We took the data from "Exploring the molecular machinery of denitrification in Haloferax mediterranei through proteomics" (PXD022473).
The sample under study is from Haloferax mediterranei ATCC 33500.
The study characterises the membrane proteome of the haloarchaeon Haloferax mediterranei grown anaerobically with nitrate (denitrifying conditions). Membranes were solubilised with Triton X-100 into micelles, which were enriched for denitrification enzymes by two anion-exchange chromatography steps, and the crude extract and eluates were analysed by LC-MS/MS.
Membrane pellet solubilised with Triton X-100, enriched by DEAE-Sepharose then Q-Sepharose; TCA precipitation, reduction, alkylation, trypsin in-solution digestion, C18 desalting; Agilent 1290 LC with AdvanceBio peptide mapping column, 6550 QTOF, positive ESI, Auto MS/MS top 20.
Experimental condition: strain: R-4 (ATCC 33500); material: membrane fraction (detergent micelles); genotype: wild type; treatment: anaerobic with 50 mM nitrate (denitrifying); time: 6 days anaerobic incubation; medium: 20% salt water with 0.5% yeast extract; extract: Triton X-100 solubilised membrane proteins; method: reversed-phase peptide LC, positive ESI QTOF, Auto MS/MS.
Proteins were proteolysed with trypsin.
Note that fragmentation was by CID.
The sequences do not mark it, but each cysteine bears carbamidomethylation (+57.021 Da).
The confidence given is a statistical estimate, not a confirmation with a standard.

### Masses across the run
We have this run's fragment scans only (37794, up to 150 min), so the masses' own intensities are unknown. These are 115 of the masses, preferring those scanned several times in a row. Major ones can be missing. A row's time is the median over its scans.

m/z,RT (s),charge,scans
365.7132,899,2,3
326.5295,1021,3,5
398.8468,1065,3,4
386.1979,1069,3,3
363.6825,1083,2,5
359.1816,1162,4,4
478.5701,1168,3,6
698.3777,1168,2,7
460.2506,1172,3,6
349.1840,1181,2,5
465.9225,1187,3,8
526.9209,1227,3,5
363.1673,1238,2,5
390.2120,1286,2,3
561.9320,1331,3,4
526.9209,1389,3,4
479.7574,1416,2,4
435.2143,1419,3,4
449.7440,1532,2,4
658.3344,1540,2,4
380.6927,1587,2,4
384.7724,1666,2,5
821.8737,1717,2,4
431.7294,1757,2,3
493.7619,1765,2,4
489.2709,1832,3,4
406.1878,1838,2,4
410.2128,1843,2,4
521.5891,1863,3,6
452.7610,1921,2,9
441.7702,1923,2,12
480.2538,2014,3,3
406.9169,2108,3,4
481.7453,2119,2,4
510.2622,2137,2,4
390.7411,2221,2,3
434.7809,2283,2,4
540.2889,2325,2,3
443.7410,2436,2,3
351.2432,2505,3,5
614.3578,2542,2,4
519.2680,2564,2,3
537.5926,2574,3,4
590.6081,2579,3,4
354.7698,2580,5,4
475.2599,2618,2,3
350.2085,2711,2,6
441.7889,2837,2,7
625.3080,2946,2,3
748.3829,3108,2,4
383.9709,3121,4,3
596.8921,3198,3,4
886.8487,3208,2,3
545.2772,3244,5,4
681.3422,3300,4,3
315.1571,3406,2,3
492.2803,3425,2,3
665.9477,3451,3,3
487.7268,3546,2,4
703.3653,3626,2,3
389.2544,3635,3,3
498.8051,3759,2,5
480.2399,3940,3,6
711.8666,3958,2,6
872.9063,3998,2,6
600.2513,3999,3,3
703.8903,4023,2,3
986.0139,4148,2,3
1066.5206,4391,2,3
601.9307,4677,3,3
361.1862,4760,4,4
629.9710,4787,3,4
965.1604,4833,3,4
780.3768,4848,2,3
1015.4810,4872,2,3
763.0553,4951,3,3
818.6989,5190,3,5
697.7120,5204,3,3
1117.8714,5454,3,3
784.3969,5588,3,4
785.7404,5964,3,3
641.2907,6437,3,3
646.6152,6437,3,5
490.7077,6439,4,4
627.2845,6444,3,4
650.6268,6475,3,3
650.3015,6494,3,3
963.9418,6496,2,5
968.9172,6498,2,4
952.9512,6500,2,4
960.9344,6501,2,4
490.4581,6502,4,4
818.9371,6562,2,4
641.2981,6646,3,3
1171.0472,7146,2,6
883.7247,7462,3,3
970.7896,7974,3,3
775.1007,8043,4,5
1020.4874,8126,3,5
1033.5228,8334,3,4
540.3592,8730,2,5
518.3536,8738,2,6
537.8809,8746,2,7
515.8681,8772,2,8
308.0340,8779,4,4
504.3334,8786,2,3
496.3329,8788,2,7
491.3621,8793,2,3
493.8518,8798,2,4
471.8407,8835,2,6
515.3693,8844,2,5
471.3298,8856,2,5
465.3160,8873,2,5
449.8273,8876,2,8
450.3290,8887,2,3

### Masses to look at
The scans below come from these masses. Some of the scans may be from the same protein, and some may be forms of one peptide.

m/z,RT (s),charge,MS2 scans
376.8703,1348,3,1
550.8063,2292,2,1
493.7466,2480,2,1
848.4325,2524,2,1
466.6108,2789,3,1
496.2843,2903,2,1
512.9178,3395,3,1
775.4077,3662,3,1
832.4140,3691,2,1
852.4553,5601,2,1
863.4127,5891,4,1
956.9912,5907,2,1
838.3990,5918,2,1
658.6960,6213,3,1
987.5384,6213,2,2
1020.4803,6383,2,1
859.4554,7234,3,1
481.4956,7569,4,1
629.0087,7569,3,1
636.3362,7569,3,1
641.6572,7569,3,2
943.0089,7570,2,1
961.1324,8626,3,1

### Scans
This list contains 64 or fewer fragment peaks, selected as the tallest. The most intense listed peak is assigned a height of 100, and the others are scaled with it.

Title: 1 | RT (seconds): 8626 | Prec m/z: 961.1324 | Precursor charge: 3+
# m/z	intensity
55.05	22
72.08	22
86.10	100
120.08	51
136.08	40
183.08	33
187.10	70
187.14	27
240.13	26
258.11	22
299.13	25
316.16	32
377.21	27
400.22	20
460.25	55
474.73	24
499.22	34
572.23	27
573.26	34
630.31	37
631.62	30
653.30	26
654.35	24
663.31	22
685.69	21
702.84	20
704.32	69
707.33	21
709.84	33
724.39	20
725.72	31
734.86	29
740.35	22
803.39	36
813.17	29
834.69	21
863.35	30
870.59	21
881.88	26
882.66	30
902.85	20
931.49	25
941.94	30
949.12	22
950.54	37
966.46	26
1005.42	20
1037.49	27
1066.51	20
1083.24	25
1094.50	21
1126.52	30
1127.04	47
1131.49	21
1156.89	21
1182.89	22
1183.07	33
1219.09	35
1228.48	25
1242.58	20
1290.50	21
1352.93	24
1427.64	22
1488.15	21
Peptide call: EAGSTAIQELAFTLADGFAYVEDAVDR, carrying a sodium ion in place of a proton (+21.982 Da) at an undetermined site
Posterior probability: 40%
Peaks accounted for:
460.25 y4
704.32 y6
803.39 y7
966.46 y8
1037.49 y9
1126.52 y20^2
1183.07 y21^2
258.11 b3
630.31 b7
474.73 y8-H2O^2
183.08 b2-H2O
499.22 b6-H2O
740.35 b8-H2O
72.08 imm(V)
86.10 imm(L/I)
120.08 imm(F)
136.08 imm(Y)

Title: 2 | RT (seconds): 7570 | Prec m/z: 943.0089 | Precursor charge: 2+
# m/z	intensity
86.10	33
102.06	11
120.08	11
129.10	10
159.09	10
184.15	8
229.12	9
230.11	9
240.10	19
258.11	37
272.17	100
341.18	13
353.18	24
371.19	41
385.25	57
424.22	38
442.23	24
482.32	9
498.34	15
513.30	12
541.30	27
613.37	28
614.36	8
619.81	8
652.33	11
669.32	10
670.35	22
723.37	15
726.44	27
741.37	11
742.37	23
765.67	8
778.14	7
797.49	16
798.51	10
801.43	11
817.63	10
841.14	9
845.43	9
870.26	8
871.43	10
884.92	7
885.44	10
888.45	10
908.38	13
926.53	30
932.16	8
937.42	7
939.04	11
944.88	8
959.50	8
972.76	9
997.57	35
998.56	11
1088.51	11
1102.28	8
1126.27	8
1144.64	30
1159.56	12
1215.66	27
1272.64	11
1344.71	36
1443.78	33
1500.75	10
Peptide call: EQLAVEAFAEALDIIPR
Posterior probability: 99%
Peaks accounted for:
272.17 y2
385.25 y3
498.34 y4
613.37 y5
726.44 y6
797.49 y7
926.53 y8
997.57 y9
1144.64 y10
1215.66 y11
1344.71 y12
1443.78 y13
258.11 b2
371.19 b3
442.23 b4
541.30 b5
670.35 b6
741.37 b7
888.45 b8
959.50 b9
1088.51 b10
1159.56 b11
1272.64 b12
1500.75 b14
240.10 b2-H2O
353.18 b3-H2O
424.22 b4-H2O
652.33 b6-H2O
723.37 b7-H2O
871.43 b8-NH3
102.06 a1
230.11 a2
513.30 a5
229.12 int VE
86.10 imm(L/I)
120.08 imm(F)

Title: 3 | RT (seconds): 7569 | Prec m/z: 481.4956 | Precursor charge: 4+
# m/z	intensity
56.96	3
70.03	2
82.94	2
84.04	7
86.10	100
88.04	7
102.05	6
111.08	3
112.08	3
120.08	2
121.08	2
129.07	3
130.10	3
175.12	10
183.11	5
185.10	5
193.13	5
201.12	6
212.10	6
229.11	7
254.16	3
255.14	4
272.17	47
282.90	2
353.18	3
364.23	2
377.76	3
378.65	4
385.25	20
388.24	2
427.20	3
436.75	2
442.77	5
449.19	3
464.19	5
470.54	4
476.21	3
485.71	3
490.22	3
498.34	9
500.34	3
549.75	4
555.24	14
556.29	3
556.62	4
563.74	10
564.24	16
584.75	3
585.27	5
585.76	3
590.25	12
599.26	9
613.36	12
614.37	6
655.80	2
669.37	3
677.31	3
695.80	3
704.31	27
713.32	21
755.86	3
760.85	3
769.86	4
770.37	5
Peptide call: EQLAVEAFAEALDIIPR plus a calcium ion in place of two protons (+37.947 Da), site not determined
Posterior probability: 40%
Peaks accounted for:
175.12 y1
272.17 y2
385.25 y3
498.34 y4
613.36 y5
254.16 y2-H2O
255.14 y2-NH3
353.18 b3-H2O
102.05 a1
84.04 imm(E-H2O)
86.10 imm(L/I)
88.04 imm(D)
120.08 imm(F)

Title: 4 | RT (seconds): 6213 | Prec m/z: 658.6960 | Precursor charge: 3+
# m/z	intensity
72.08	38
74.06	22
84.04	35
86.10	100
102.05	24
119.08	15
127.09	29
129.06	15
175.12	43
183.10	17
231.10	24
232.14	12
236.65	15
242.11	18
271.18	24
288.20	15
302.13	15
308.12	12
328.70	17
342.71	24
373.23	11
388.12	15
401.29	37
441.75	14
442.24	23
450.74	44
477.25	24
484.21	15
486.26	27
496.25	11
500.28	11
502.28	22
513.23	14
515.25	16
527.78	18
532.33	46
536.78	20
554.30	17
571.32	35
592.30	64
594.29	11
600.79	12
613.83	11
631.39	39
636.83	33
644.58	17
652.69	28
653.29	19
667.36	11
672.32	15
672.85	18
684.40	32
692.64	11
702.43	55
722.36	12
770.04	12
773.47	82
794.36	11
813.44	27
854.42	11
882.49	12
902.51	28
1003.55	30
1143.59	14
Peptide call: (carb)-VKTQAIESATEAAVMILR
Posterior probability: 55%
Also possible: VK(carb)TQAIESATEAAVMILR - 30%
Too few site-determining ions to place the modification firmly.
Peaks accounted for, taking the likeliest candidate:
175.12 y1
288.20 y2
401.29 y3
532.33 y4
631.39 y5
702.43 y6
773.47 y7
902.51 y8
1003.55 y9
502.28 y9^2
271.18 b2
500.28 b4
571.32 b5
684.40 b6
342.71 b6^2
813.44 b7
450.74 b8^2
486.26 b9^2
536.78 b10^2
636.83 b12^2
127.09 b2-H2O^2
554.30 b5-NH3
477.25 b9-H2O^2
527.78 b10-H2O^2
592.30 b11-H2O^2
652.69 precursor-H2O^3
302.13 int ATE
72.08 imm(V)
74.06 imm(T)
84.04 imm(E-H2O)
86.10 imm(L/I)
102.05 imm(E)

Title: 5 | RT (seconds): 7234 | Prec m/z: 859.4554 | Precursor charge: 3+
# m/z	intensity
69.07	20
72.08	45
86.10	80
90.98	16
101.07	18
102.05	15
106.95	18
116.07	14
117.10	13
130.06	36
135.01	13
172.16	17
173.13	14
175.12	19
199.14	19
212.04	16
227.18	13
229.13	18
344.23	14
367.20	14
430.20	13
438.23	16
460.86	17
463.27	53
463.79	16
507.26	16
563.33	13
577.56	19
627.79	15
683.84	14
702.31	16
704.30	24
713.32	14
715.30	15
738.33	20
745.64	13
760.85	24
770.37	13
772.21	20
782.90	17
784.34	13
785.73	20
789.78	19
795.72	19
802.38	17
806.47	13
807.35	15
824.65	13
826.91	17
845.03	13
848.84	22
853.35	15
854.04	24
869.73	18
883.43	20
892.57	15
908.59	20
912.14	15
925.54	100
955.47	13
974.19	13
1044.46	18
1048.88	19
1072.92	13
Peptide call: DGDHTIVVGEDWTIIPLENLIAR
Posterior probability: 60%
Peaks accounted for:
175.12 y1
925.54 y8
463.27 y8^2
738.33 b7
713.32 b13^2
704.30 b13-H2O^2
760.85 b14-H2O^2
72.08 imm(V)
86.10 imm(L/I)
102.05 imm(E)

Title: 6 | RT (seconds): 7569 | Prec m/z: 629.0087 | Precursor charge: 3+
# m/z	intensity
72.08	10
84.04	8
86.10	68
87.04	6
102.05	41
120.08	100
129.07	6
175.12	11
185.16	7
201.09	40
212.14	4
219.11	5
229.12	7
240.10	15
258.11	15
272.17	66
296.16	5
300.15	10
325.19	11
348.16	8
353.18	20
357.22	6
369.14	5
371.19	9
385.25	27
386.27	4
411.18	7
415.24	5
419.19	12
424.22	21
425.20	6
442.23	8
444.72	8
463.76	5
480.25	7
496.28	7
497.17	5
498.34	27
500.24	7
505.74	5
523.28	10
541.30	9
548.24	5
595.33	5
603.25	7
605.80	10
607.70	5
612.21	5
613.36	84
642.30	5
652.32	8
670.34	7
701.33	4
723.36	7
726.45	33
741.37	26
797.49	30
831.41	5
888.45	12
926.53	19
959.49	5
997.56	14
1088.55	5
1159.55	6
Same neutral mass as scan 2, in a different charge state and at about the same time. The peaks in common include scan 2's y2, y3, y4, y5, y6, y7, y8 and y9.
Peptide call: EQLAVEAFAEALDIIPR
Posterior probability: 99%
Peaks accounted for:
175.12 y1
272.17 y2
385.25 y3
498.34 y4
613.36 y5
726.45 y6
797.49 y7
926.53 y8
997.56 y9
258.11 b2
371.19 b3
442.23 b4
541.30 b5
670.34 b6
741.37 b7
888.45 b8
959.49 b9
1159.55 b11
240.10 b2-H2O
353.18 b3-H2O
424.22 b4-H2O
425.20 b4-NH3
523.28 b5-H2O
652.32 b6-H2O
723.36 b7-H2O
102.05 a1
201.09 int EA
229.12 int VE
300.15 int AVE
419.19 int EAFA
72.08 imm(V)
86.10 imm(L/I)
120.08 imm(F)

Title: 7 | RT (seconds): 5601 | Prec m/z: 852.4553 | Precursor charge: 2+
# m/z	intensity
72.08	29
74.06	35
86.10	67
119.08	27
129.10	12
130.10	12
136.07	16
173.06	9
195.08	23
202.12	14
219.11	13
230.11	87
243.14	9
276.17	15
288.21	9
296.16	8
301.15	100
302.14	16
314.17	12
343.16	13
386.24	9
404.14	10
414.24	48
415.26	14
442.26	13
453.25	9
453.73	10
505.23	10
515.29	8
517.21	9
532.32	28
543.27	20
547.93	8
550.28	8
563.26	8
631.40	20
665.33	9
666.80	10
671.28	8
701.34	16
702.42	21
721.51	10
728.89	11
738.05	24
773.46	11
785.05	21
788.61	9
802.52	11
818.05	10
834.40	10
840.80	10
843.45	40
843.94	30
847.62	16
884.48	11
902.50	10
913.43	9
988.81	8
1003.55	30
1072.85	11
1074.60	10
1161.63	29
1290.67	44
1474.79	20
Peptide call: TQAIESATEAAVMILR
Posterior probability: 99%
Peaks accounted for:
288.21 y2
532.32 y4
631.40 y5
702.42 y6
773.46 y7
902.50 y8
1003.55 y9
1074.60 y10
1161.63 y11
1290.67 y12
1474.79 y14
230.11 b2
301.15 b3
414.24 b4
543.27 b5
701.34 b7
728.89 y14-H2O^2
913.43 b9-H2O
74.06 a1
202.12 a2
386.24 a4
843.45 precursor-H2O^2
843.94 precursor-NH3^2
72.08 imm(V)
86.10 imm(L/I)

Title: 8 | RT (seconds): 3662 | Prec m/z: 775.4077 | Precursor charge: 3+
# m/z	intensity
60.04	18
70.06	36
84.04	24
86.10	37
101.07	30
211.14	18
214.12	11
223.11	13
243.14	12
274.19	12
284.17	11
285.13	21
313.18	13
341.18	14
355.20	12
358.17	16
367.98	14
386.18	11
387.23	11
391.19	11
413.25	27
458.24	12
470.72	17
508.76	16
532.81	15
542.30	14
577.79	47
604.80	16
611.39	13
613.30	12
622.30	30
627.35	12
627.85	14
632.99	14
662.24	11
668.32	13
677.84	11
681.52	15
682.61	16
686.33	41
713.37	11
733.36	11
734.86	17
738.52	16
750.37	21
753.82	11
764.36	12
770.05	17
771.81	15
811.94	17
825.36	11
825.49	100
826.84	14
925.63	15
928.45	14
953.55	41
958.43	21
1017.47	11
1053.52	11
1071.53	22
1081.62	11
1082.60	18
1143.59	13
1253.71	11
Peptide call: FHTQTAGQSLTAQQPLNNIVR
Posterior probability: 90%
Peaks accounted for:
274.19 y2
825.49 y7
413.25 y7^2
953.55 y8
1081.62 y9
1253.71 y11
627.35 y11^2
285.13 b2
386.18 b3
686.33 b6
958.43 b9
1071.53 b10
622.30 b12^2
750.37 b14^2
668.32 b6-H2O
470.72 b9-H2O^2
1053.52 b10-H2O
577.79 b11-H2O^2
613.30 b12-H2O^2
211.14 int PL
358.17 int QTAG
60.04 imm(S)
70.06 imm(P)
86.10 imm(L/I)
627.85 y11^2 isotope

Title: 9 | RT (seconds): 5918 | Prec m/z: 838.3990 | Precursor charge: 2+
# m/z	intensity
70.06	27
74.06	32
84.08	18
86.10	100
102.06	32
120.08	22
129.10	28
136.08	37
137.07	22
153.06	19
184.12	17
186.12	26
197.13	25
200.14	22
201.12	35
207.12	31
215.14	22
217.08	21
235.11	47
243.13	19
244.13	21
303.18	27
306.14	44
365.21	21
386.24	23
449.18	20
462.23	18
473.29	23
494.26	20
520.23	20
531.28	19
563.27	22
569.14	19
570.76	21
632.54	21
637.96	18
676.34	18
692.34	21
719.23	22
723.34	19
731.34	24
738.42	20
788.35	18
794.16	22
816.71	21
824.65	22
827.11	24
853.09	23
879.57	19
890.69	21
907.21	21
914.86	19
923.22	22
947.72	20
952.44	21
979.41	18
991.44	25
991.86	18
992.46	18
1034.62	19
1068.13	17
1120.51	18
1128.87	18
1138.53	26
Peptide call: AYATMGEIMDVFEAK
Posterior probability: 90%
Peaks accounted for:
494.26 y4
1138.53 y10
235.11 b2
306.14 b3
200.14 y2-H2O
201.12 y2-NH3
1120.51 y10-H2O
520.23 b5-H2O
207.12 a2
74.06 imm(T)
84.08 imm(K-NH3)
86.10 imm(L/I)
102.06 imm(E)
120.08 imm(F)
136.08 imm(Y)

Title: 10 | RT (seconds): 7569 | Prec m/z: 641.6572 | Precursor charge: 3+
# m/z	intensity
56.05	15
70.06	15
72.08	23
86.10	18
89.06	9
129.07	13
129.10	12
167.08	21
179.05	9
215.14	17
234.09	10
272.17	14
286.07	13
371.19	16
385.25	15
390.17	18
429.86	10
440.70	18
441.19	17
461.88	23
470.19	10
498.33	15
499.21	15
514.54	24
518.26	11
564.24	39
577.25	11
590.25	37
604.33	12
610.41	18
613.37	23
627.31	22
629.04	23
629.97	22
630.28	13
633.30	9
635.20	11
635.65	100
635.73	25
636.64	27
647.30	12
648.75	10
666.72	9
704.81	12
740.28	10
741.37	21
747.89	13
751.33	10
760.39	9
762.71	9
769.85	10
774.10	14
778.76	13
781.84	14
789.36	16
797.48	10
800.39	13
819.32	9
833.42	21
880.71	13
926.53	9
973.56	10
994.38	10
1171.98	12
Against scan 6, the neutral mass is about 37.95 Da heavier. The peaks in common include scan 6's b3, b7, y2, y3, y4, y5 and y7.
Peptide call: EQLAVEAFAEALDIIPR plus a calcium ion in place of two protons (+37.947 Da), site not determined
Posterior probability: 90%
Peaks accounted for:
272.17 y2
385.25 y3
498.33 y4
613.37 y5
797.48 y7
518.26 y9^2
627.31 y11^2
833.42 y15^2
371.19 b3
741.37 b7
635.65 precursor-H2O^3
70.06 imm(P)
72.08 imm(V)
86.10 imm(L/I)

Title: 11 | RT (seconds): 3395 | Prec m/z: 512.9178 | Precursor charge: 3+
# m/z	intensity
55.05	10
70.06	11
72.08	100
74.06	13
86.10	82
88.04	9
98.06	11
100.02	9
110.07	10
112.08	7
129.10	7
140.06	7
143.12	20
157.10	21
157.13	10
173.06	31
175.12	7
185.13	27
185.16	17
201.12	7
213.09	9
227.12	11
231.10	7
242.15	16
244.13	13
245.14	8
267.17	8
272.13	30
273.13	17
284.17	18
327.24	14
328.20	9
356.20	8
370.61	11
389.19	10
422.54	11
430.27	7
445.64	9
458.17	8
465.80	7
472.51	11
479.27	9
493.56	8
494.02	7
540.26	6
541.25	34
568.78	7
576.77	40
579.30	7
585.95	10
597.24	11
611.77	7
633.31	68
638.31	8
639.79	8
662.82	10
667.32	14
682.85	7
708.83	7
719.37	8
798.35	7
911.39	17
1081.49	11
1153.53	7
Peptide call: DGVLAGIDEGYYHK
Posterior probability: 99%
Peaks accounted for:
284.17 y2
667.32 y5
911.39 y7
1081.49 y9
541.25 y9^2
576.77 y10^2
633.31 y11^2
682.85 y12^2
173.06 b2
272.13 b3
88.04 a1
244.13 a3
157.10 int GV
242.15 int LAG
72.08 imm(V)
86.10 imm(L/I)
110.07 imm(H)

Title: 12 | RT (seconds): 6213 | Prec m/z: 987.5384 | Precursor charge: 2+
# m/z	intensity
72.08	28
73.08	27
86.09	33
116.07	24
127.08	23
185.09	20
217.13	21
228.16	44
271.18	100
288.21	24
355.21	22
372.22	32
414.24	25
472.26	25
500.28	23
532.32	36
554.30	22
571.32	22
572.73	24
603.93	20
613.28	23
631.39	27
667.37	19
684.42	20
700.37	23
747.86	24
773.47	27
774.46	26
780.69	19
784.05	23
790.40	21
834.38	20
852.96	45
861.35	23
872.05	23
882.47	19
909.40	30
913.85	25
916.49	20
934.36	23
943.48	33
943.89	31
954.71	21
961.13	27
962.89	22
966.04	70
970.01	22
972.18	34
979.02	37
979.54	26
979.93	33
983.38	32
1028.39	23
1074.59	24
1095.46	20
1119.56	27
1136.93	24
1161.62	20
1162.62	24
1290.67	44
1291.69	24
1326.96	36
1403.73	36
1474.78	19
Against scan 7, this peptide measures about 270.17 Da heavier. The peaks in common include scan 7's y2, y4, y5, y7, y10, y11, y12 and y14. Moved by the same mass: scan 7's b2 to 500.28 (b4 here), b3 to 571.32 (b5 here).
Peptide call: VK(carb)TQAIESATEAAVMILR
Posterior probability: 85%
Also possible: (carb)-VKTQAIESATEAAVMILR - 5%
Too few site-determining ions to place the modification firmly.
Peaks accounted for, taking the likeliest candidate:
288.21 y2
532.32 y4
631.39 y5
773.47 y7
1074.59 y10
1161.62 y11
1290.67 y12
1403.73 y13
1474.78 y14
271.18 b2
372.22 b3
500.28 b4
571.32 b5
554.30 b5-NH3
667.37 b6-NH3
882.47 b8-H2O
979.02 precursor-NH3^2
72.08 imm(V)
86.09 imm(L/I)
1162.62 y11 isotope

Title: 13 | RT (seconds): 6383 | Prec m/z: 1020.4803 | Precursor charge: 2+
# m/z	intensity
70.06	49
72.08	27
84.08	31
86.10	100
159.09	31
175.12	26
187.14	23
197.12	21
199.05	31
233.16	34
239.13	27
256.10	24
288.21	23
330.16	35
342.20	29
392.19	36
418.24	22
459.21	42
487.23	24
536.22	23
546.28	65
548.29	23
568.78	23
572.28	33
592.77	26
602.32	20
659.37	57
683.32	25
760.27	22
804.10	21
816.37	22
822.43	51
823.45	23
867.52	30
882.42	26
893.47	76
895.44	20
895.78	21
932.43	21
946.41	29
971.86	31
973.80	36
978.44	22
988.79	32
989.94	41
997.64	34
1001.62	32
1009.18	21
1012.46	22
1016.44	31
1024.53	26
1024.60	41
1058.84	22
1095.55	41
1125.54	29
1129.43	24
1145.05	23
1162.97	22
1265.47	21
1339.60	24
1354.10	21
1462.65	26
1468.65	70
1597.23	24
Peptide call: LTDEIEDEAMAYIEEIR
Posterior probability: 99%
Peaks accounted for:
175.12 y1
546.28 y4
659.37 y5
822.43 y6
893.47 y7
1024.53 y8
1095.55 y9
548.29 y9^2
1339.60 y11
1468.65 y12
330.16 b3
459.21 b4
572.28 b5
816.37 b7
1016.44 b9
197.12 b2-H2O
683.32 b6-H2O
187.14 a2
86.10 imm(L/I)

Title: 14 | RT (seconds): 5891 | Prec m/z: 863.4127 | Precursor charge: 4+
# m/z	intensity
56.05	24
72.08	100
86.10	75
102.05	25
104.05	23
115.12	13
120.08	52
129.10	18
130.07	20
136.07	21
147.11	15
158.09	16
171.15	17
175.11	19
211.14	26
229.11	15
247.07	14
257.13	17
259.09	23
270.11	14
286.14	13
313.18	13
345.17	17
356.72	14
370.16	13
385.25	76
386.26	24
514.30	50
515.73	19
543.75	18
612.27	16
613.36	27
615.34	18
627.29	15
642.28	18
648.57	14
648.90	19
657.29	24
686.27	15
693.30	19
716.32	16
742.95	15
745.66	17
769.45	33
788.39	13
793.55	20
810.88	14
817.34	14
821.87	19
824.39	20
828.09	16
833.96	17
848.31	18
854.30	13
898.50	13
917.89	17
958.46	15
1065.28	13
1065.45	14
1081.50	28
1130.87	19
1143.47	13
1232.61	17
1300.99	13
Peptide call: SRHDGGEFAAGLDAYTGEVIDMEEEGVVEPLR via the M+2 peak
Posterior probability: 90%
Peaks accounted for:
385.25 y3
514.30 y4
613.36 y5
356.72 y6^2
769.45 y7
898.50 y8
370.16 b7^2
657.29 b13^2
917.89 b18^2
612.27 b18^3
1081.50 b21^2
158.09 y1-NH3
693.30 y12-NH3^2
211.14 int PL
229.11 int LD
247.07 int DM
286.14 int GLD
72.08 imm(V)
86.10 imm(L/I)
102.05 imm(E)
104.05 imm(M)
120.08 imm(F)
136.07 imm(Y)

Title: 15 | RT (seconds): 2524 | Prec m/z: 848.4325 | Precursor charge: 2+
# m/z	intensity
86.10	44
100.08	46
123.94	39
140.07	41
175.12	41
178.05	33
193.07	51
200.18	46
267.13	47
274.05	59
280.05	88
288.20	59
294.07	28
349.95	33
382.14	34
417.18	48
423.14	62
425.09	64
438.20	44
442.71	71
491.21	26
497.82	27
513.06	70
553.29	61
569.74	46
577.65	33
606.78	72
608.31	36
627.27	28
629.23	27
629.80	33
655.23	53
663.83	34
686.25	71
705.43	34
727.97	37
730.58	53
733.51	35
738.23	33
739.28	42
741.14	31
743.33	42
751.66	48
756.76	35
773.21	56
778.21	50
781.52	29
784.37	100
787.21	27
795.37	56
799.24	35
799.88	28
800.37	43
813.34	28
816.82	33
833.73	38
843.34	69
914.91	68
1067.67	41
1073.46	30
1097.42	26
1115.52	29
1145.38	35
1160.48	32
Peptide call: no peptide assigned

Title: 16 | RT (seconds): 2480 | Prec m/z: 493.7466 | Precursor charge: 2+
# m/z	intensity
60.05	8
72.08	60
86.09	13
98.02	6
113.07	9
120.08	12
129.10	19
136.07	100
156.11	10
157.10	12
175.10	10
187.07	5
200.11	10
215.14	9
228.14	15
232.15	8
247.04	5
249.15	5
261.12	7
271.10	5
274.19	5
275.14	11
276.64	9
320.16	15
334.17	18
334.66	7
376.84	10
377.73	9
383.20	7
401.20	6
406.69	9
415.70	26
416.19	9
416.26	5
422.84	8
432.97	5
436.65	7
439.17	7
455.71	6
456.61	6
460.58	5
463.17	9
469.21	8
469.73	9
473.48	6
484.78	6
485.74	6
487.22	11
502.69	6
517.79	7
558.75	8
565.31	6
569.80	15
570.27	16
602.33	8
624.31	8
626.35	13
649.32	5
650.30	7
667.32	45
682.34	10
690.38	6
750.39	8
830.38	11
Peptide call: no confident match

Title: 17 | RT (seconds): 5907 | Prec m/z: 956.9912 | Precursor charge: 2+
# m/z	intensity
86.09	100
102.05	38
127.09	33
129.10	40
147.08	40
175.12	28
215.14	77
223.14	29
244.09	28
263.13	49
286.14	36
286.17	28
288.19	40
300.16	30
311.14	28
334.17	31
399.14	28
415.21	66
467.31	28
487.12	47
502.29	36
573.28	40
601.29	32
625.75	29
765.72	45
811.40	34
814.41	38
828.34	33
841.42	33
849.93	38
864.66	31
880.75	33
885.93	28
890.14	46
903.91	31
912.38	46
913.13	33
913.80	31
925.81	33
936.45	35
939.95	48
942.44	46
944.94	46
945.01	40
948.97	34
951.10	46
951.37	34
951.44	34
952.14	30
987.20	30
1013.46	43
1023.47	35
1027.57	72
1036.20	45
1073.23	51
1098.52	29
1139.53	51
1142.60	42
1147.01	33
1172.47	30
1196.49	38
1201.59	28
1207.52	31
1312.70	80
Peptide call: TLAEN(deam)AGLDPIDSLVDLR
Posterior probability: 65%
Peaks accounted for:
175.12 y1
502.29 y4
1027.57 y9
1142.60 y10
1312.70 y12
814.41 y15^2
849.93 y16^2
215.14 b2
286.17 b3
415.21 b4
601.29 b6
841.42 y16-NH3^2
86.09 imm(L/I)

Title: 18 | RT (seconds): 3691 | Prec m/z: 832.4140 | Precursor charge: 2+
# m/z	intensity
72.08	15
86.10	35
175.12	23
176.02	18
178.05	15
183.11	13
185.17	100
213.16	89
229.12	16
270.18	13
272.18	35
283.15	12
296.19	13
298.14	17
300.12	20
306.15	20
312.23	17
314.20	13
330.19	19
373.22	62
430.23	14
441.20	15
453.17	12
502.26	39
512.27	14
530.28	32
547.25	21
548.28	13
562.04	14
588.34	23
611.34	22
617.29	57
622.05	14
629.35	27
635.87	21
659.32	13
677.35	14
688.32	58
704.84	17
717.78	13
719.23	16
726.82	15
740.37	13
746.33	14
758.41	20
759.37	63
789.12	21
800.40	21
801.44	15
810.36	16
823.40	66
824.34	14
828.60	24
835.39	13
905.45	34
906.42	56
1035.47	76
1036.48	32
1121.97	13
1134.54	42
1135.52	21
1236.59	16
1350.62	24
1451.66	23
Peptide call: LVTDTVEFAADETPR
Posterior probability: 99%
Peaks accounted for:
175.12 y1
272.18 y2
373.22 y3
502.26 y4
617.29 y5
688.32 y6
759.37 y7
906.42 y8
1035.47 y9
1134.54 y10
1350.62 y12
1451.66 y13
213.16 b2
314.20 b3
530.28 b5
629.35 b6
758.41 b7
905.45 b8
296.19 b3-H2O
512.27 b5-H2O
611.34 b6-H2O
740.37 b7-H2O
185.17 a2
823.40 precursor-H2O^2
229.12 int VE
72.08 imm(V)
86.10 imm(L/I)

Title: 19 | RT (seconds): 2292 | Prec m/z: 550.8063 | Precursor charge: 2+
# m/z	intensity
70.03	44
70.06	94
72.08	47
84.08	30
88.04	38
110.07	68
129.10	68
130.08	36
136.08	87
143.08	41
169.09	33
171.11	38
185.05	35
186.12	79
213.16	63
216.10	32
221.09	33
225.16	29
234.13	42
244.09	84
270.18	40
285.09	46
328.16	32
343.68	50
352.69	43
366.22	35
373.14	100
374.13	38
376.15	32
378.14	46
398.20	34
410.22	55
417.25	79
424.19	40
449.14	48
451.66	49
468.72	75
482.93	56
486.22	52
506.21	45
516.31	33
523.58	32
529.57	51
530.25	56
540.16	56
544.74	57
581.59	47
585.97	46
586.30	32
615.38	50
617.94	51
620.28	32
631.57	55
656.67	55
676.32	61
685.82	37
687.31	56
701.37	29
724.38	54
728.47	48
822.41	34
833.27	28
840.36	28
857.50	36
Peptide call: NEEIVVGVNK
Posterior probability: 99%
Peaks accounted for:
417.25 y4
516.31 y5
615.38 y6
728.47 y7
857.50 y8
244.09 b2
373.14 b3
486.22 b4
129.10 y1-H2O
130.08 y1-NH3
216.10 a2
72.08 imm(V)

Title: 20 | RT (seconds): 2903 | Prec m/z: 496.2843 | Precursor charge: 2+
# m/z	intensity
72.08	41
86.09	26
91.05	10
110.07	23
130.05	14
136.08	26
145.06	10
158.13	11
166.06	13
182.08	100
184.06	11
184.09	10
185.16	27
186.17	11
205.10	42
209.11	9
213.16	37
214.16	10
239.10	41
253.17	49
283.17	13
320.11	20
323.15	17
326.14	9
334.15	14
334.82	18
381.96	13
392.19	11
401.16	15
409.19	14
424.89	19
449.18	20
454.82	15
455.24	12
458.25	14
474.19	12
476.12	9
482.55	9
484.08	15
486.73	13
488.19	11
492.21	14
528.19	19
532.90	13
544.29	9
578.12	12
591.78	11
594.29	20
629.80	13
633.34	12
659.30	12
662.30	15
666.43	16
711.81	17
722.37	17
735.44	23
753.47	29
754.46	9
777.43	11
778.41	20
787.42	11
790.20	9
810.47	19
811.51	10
Peptide call: IRPISVSGY
Posterior probability: 95%
Peaks accounted for:
182.08 y1
239.10 y2
722.37 y7
666.43 b6
753.47 b7
810.47 b8
253.17 b2-NH3
735.44 b7-H2O
72.08 imm(V)
86.09 imm(L/I)
136.08 imm(Y)

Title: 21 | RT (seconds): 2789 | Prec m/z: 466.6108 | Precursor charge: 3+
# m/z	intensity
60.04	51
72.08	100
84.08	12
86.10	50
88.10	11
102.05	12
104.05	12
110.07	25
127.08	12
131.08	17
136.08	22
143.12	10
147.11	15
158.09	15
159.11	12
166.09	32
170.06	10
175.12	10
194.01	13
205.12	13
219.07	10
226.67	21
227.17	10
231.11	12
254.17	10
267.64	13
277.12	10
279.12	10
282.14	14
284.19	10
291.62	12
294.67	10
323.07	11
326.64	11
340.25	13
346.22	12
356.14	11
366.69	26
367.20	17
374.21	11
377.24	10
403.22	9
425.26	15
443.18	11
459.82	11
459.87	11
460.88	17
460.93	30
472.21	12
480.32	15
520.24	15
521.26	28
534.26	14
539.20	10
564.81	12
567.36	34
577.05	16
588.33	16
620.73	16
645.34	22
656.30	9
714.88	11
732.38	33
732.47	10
Peptide call: IRPISVSGYHIR
Posterior probability: 90%
Peaks accounted for:
175.12 y1
425.26 y3
588.33 y4
294.67 y4^2
645.34 y5
732.38 y6
366.69 y6^2
564.81 y10^2
480.32 b4
567.36 b5
284.19 b5^2
377.24 b7^2
158.09 y1-NH3
460.93 precursor-NH3^3
60.04 imm(S)
72.08 imm(V)
86.10 imm(L/I)
110.07 imm(H)
136.08 imm(Y)

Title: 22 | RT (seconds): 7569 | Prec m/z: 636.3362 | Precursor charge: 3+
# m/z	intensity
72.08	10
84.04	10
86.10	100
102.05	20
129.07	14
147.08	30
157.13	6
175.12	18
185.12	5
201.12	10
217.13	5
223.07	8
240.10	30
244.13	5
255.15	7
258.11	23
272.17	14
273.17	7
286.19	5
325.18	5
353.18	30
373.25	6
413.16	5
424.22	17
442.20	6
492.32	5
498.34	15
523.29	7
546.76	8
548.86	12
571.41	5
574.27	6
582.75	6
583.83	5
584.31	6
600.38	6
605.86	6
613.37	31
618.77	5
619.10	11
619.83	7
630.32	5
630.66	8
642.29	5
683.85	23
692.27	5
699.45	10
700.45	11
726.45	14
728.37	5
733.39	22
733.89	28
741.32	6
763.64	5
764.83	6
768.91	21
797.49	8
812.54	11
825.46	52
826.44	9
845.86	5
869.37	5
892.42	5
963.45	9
Relative to scan 6, this peptide measures about 21.98 Da heavier. The peaks in common include that scan's b2, y1, y2, y4, y5, y6 and y7.
Peptide call: EQLAVEAFAEALDIIPR plus a sodium ion in place of a proton (+21.982 Da), site not determined
Posterior probability: 90%
Peaks accounted for:
175.12 y1
272.17 y2
498.34 y4
613.37 y5
726.45 y6
797.49 y7
683.85 y12^2
733.39 y13^2
768.91 y14^2
825.46 y15^2
258.11 b2
255.15 y2-NH3
240.10 b2-H2O
353.18 b3-H2O
424.22 b4-H2O
523.29 b5-H2O
892.42 b8-H2O
963.45 b9-H2O
102.05 a1
630.66 precursor-NH3^3
223.07 int E(na)A
72.08 imm(V)
84.04 imm(E-H2O)
86.10 imm(L/I)
733.89 y13^2 isotope

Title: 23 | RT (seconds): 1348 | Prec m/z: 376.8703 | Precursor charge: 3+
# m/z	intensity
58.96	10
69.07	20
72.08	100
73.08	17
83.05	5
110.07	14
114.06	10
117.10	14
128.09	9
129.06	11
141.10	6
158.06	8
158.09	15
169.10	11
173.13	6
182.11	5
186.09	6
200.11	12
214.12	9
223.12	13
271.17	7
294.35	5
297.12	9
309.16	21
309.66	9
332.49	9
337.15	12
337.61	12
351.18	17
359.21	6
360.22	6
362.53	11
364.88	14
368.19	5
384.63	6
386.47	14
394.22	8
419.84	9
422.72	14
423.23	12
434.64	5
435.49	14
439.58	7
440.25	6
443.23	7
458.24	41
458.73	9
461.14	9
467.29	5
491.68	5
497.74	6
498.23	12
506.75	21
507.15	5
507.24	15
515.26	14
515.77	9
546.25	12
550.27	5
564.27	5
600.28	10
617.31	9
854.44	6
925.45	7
Peptide call: VNAGAVHAYAR
Posterior probability: 99%
Peaks accounted for:
617.31 y5
309.16 y5^2
394.22 y7^2
458.24 y9^2
515.26 y10^2
214.12 b2
506.75 y10-NH3^2
72.08 imm(V)
110.07 imm(H)
73.08 imm(V) isotope

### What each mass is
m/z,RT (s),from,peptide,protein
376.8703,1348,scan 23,VNAGAVHAYAR,aroB'
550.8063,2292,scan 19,NEEIVVGVNK,sbm
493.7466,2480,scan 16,unlabelled,-
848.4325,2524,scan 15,unlabelled,-
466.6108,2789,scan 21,IRPISVSGYHIR,sbm
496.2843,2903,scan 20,IRPISVSGY,sbm
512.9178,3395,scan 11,DGVLAGIDEGYYHK,sbm
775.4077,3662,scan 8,FHTQTAGQSLTAQQPLNNIVR,sbm
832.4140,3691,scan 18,LVTDTVEFAADETPR,sbm
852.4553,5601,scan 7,TQAIESATEAAVMILR,thsA
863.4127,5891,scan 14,SRHDGGEFAAGLDAYTGEVIDMEEEGVVEPLR via the M+2 peak,thsA
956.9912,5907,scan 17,TLAEN(deam)AGLDPIDSLVDLR (uncertain),"thsA, if the peptide is right"
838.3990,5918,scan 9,AYATMGEIMDVFEAK,sbm
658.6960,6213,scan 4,(carb)-VKTQAIESATEAAVMILR (site uncertain),thsA
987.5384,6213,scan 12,VK(carb)TQAIESATEAAVMILR (site uncertain),thsA
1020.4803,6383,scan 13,LTDEIEDEAMAYIEEIR,sbm
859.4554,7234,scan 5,DGDHTIVVGEDWTIIPLENLIAR (uncertain),"aroB', if the peptide is right"
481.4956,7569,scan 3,EQLAVEAFAEALDIIPR + a calcium ion in place of two protons (+37.947 Da) (site open) (only a guess),"thsA, if the peptide is right"
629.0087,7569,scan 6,EQLAVEAFAEALDIIPR,thsA
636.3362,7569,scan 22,EQLAVEAFAEALDIIPR with a sodium ion in place of a proton (+21.982 Da); the site is not settled,thsA
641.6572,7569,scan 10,"EQLAVEAFAEALDIIPR plus a calcium ion in place of two protons (+37.947 Da), site not determined",thsA
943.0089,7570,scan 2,EQLAVEAFAEALDIIPR,thsA
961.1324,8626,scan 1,EAGSTAIQELAFTLADGFAYVEDAVDR + a sodium ion in place of a proton (+21.982 Da) (site open) (only a guess),"sbm, if the peptide is right"

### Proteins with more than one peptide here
- Scans 2, 4, 6, 7, 10, 12, 14 and 22: 4 peptides of Thermosome, alpha subunit (thsA, I3R0X3). These scans cover residues 431-447 and 466-515 of its 560 residues. Scans 3 and 17 may belong here too.
- Scans 8, 9, 11, 13, 18, 19, 20 and 21: 8 peptides of Methylmalonyl-CoA mutase (sbm, I3R2X8). These scans cover residues 220-246, 328-348, 413-429, 438-451, 467-476 and 541-555 of its 566 residues. Scan 1 may belong here too.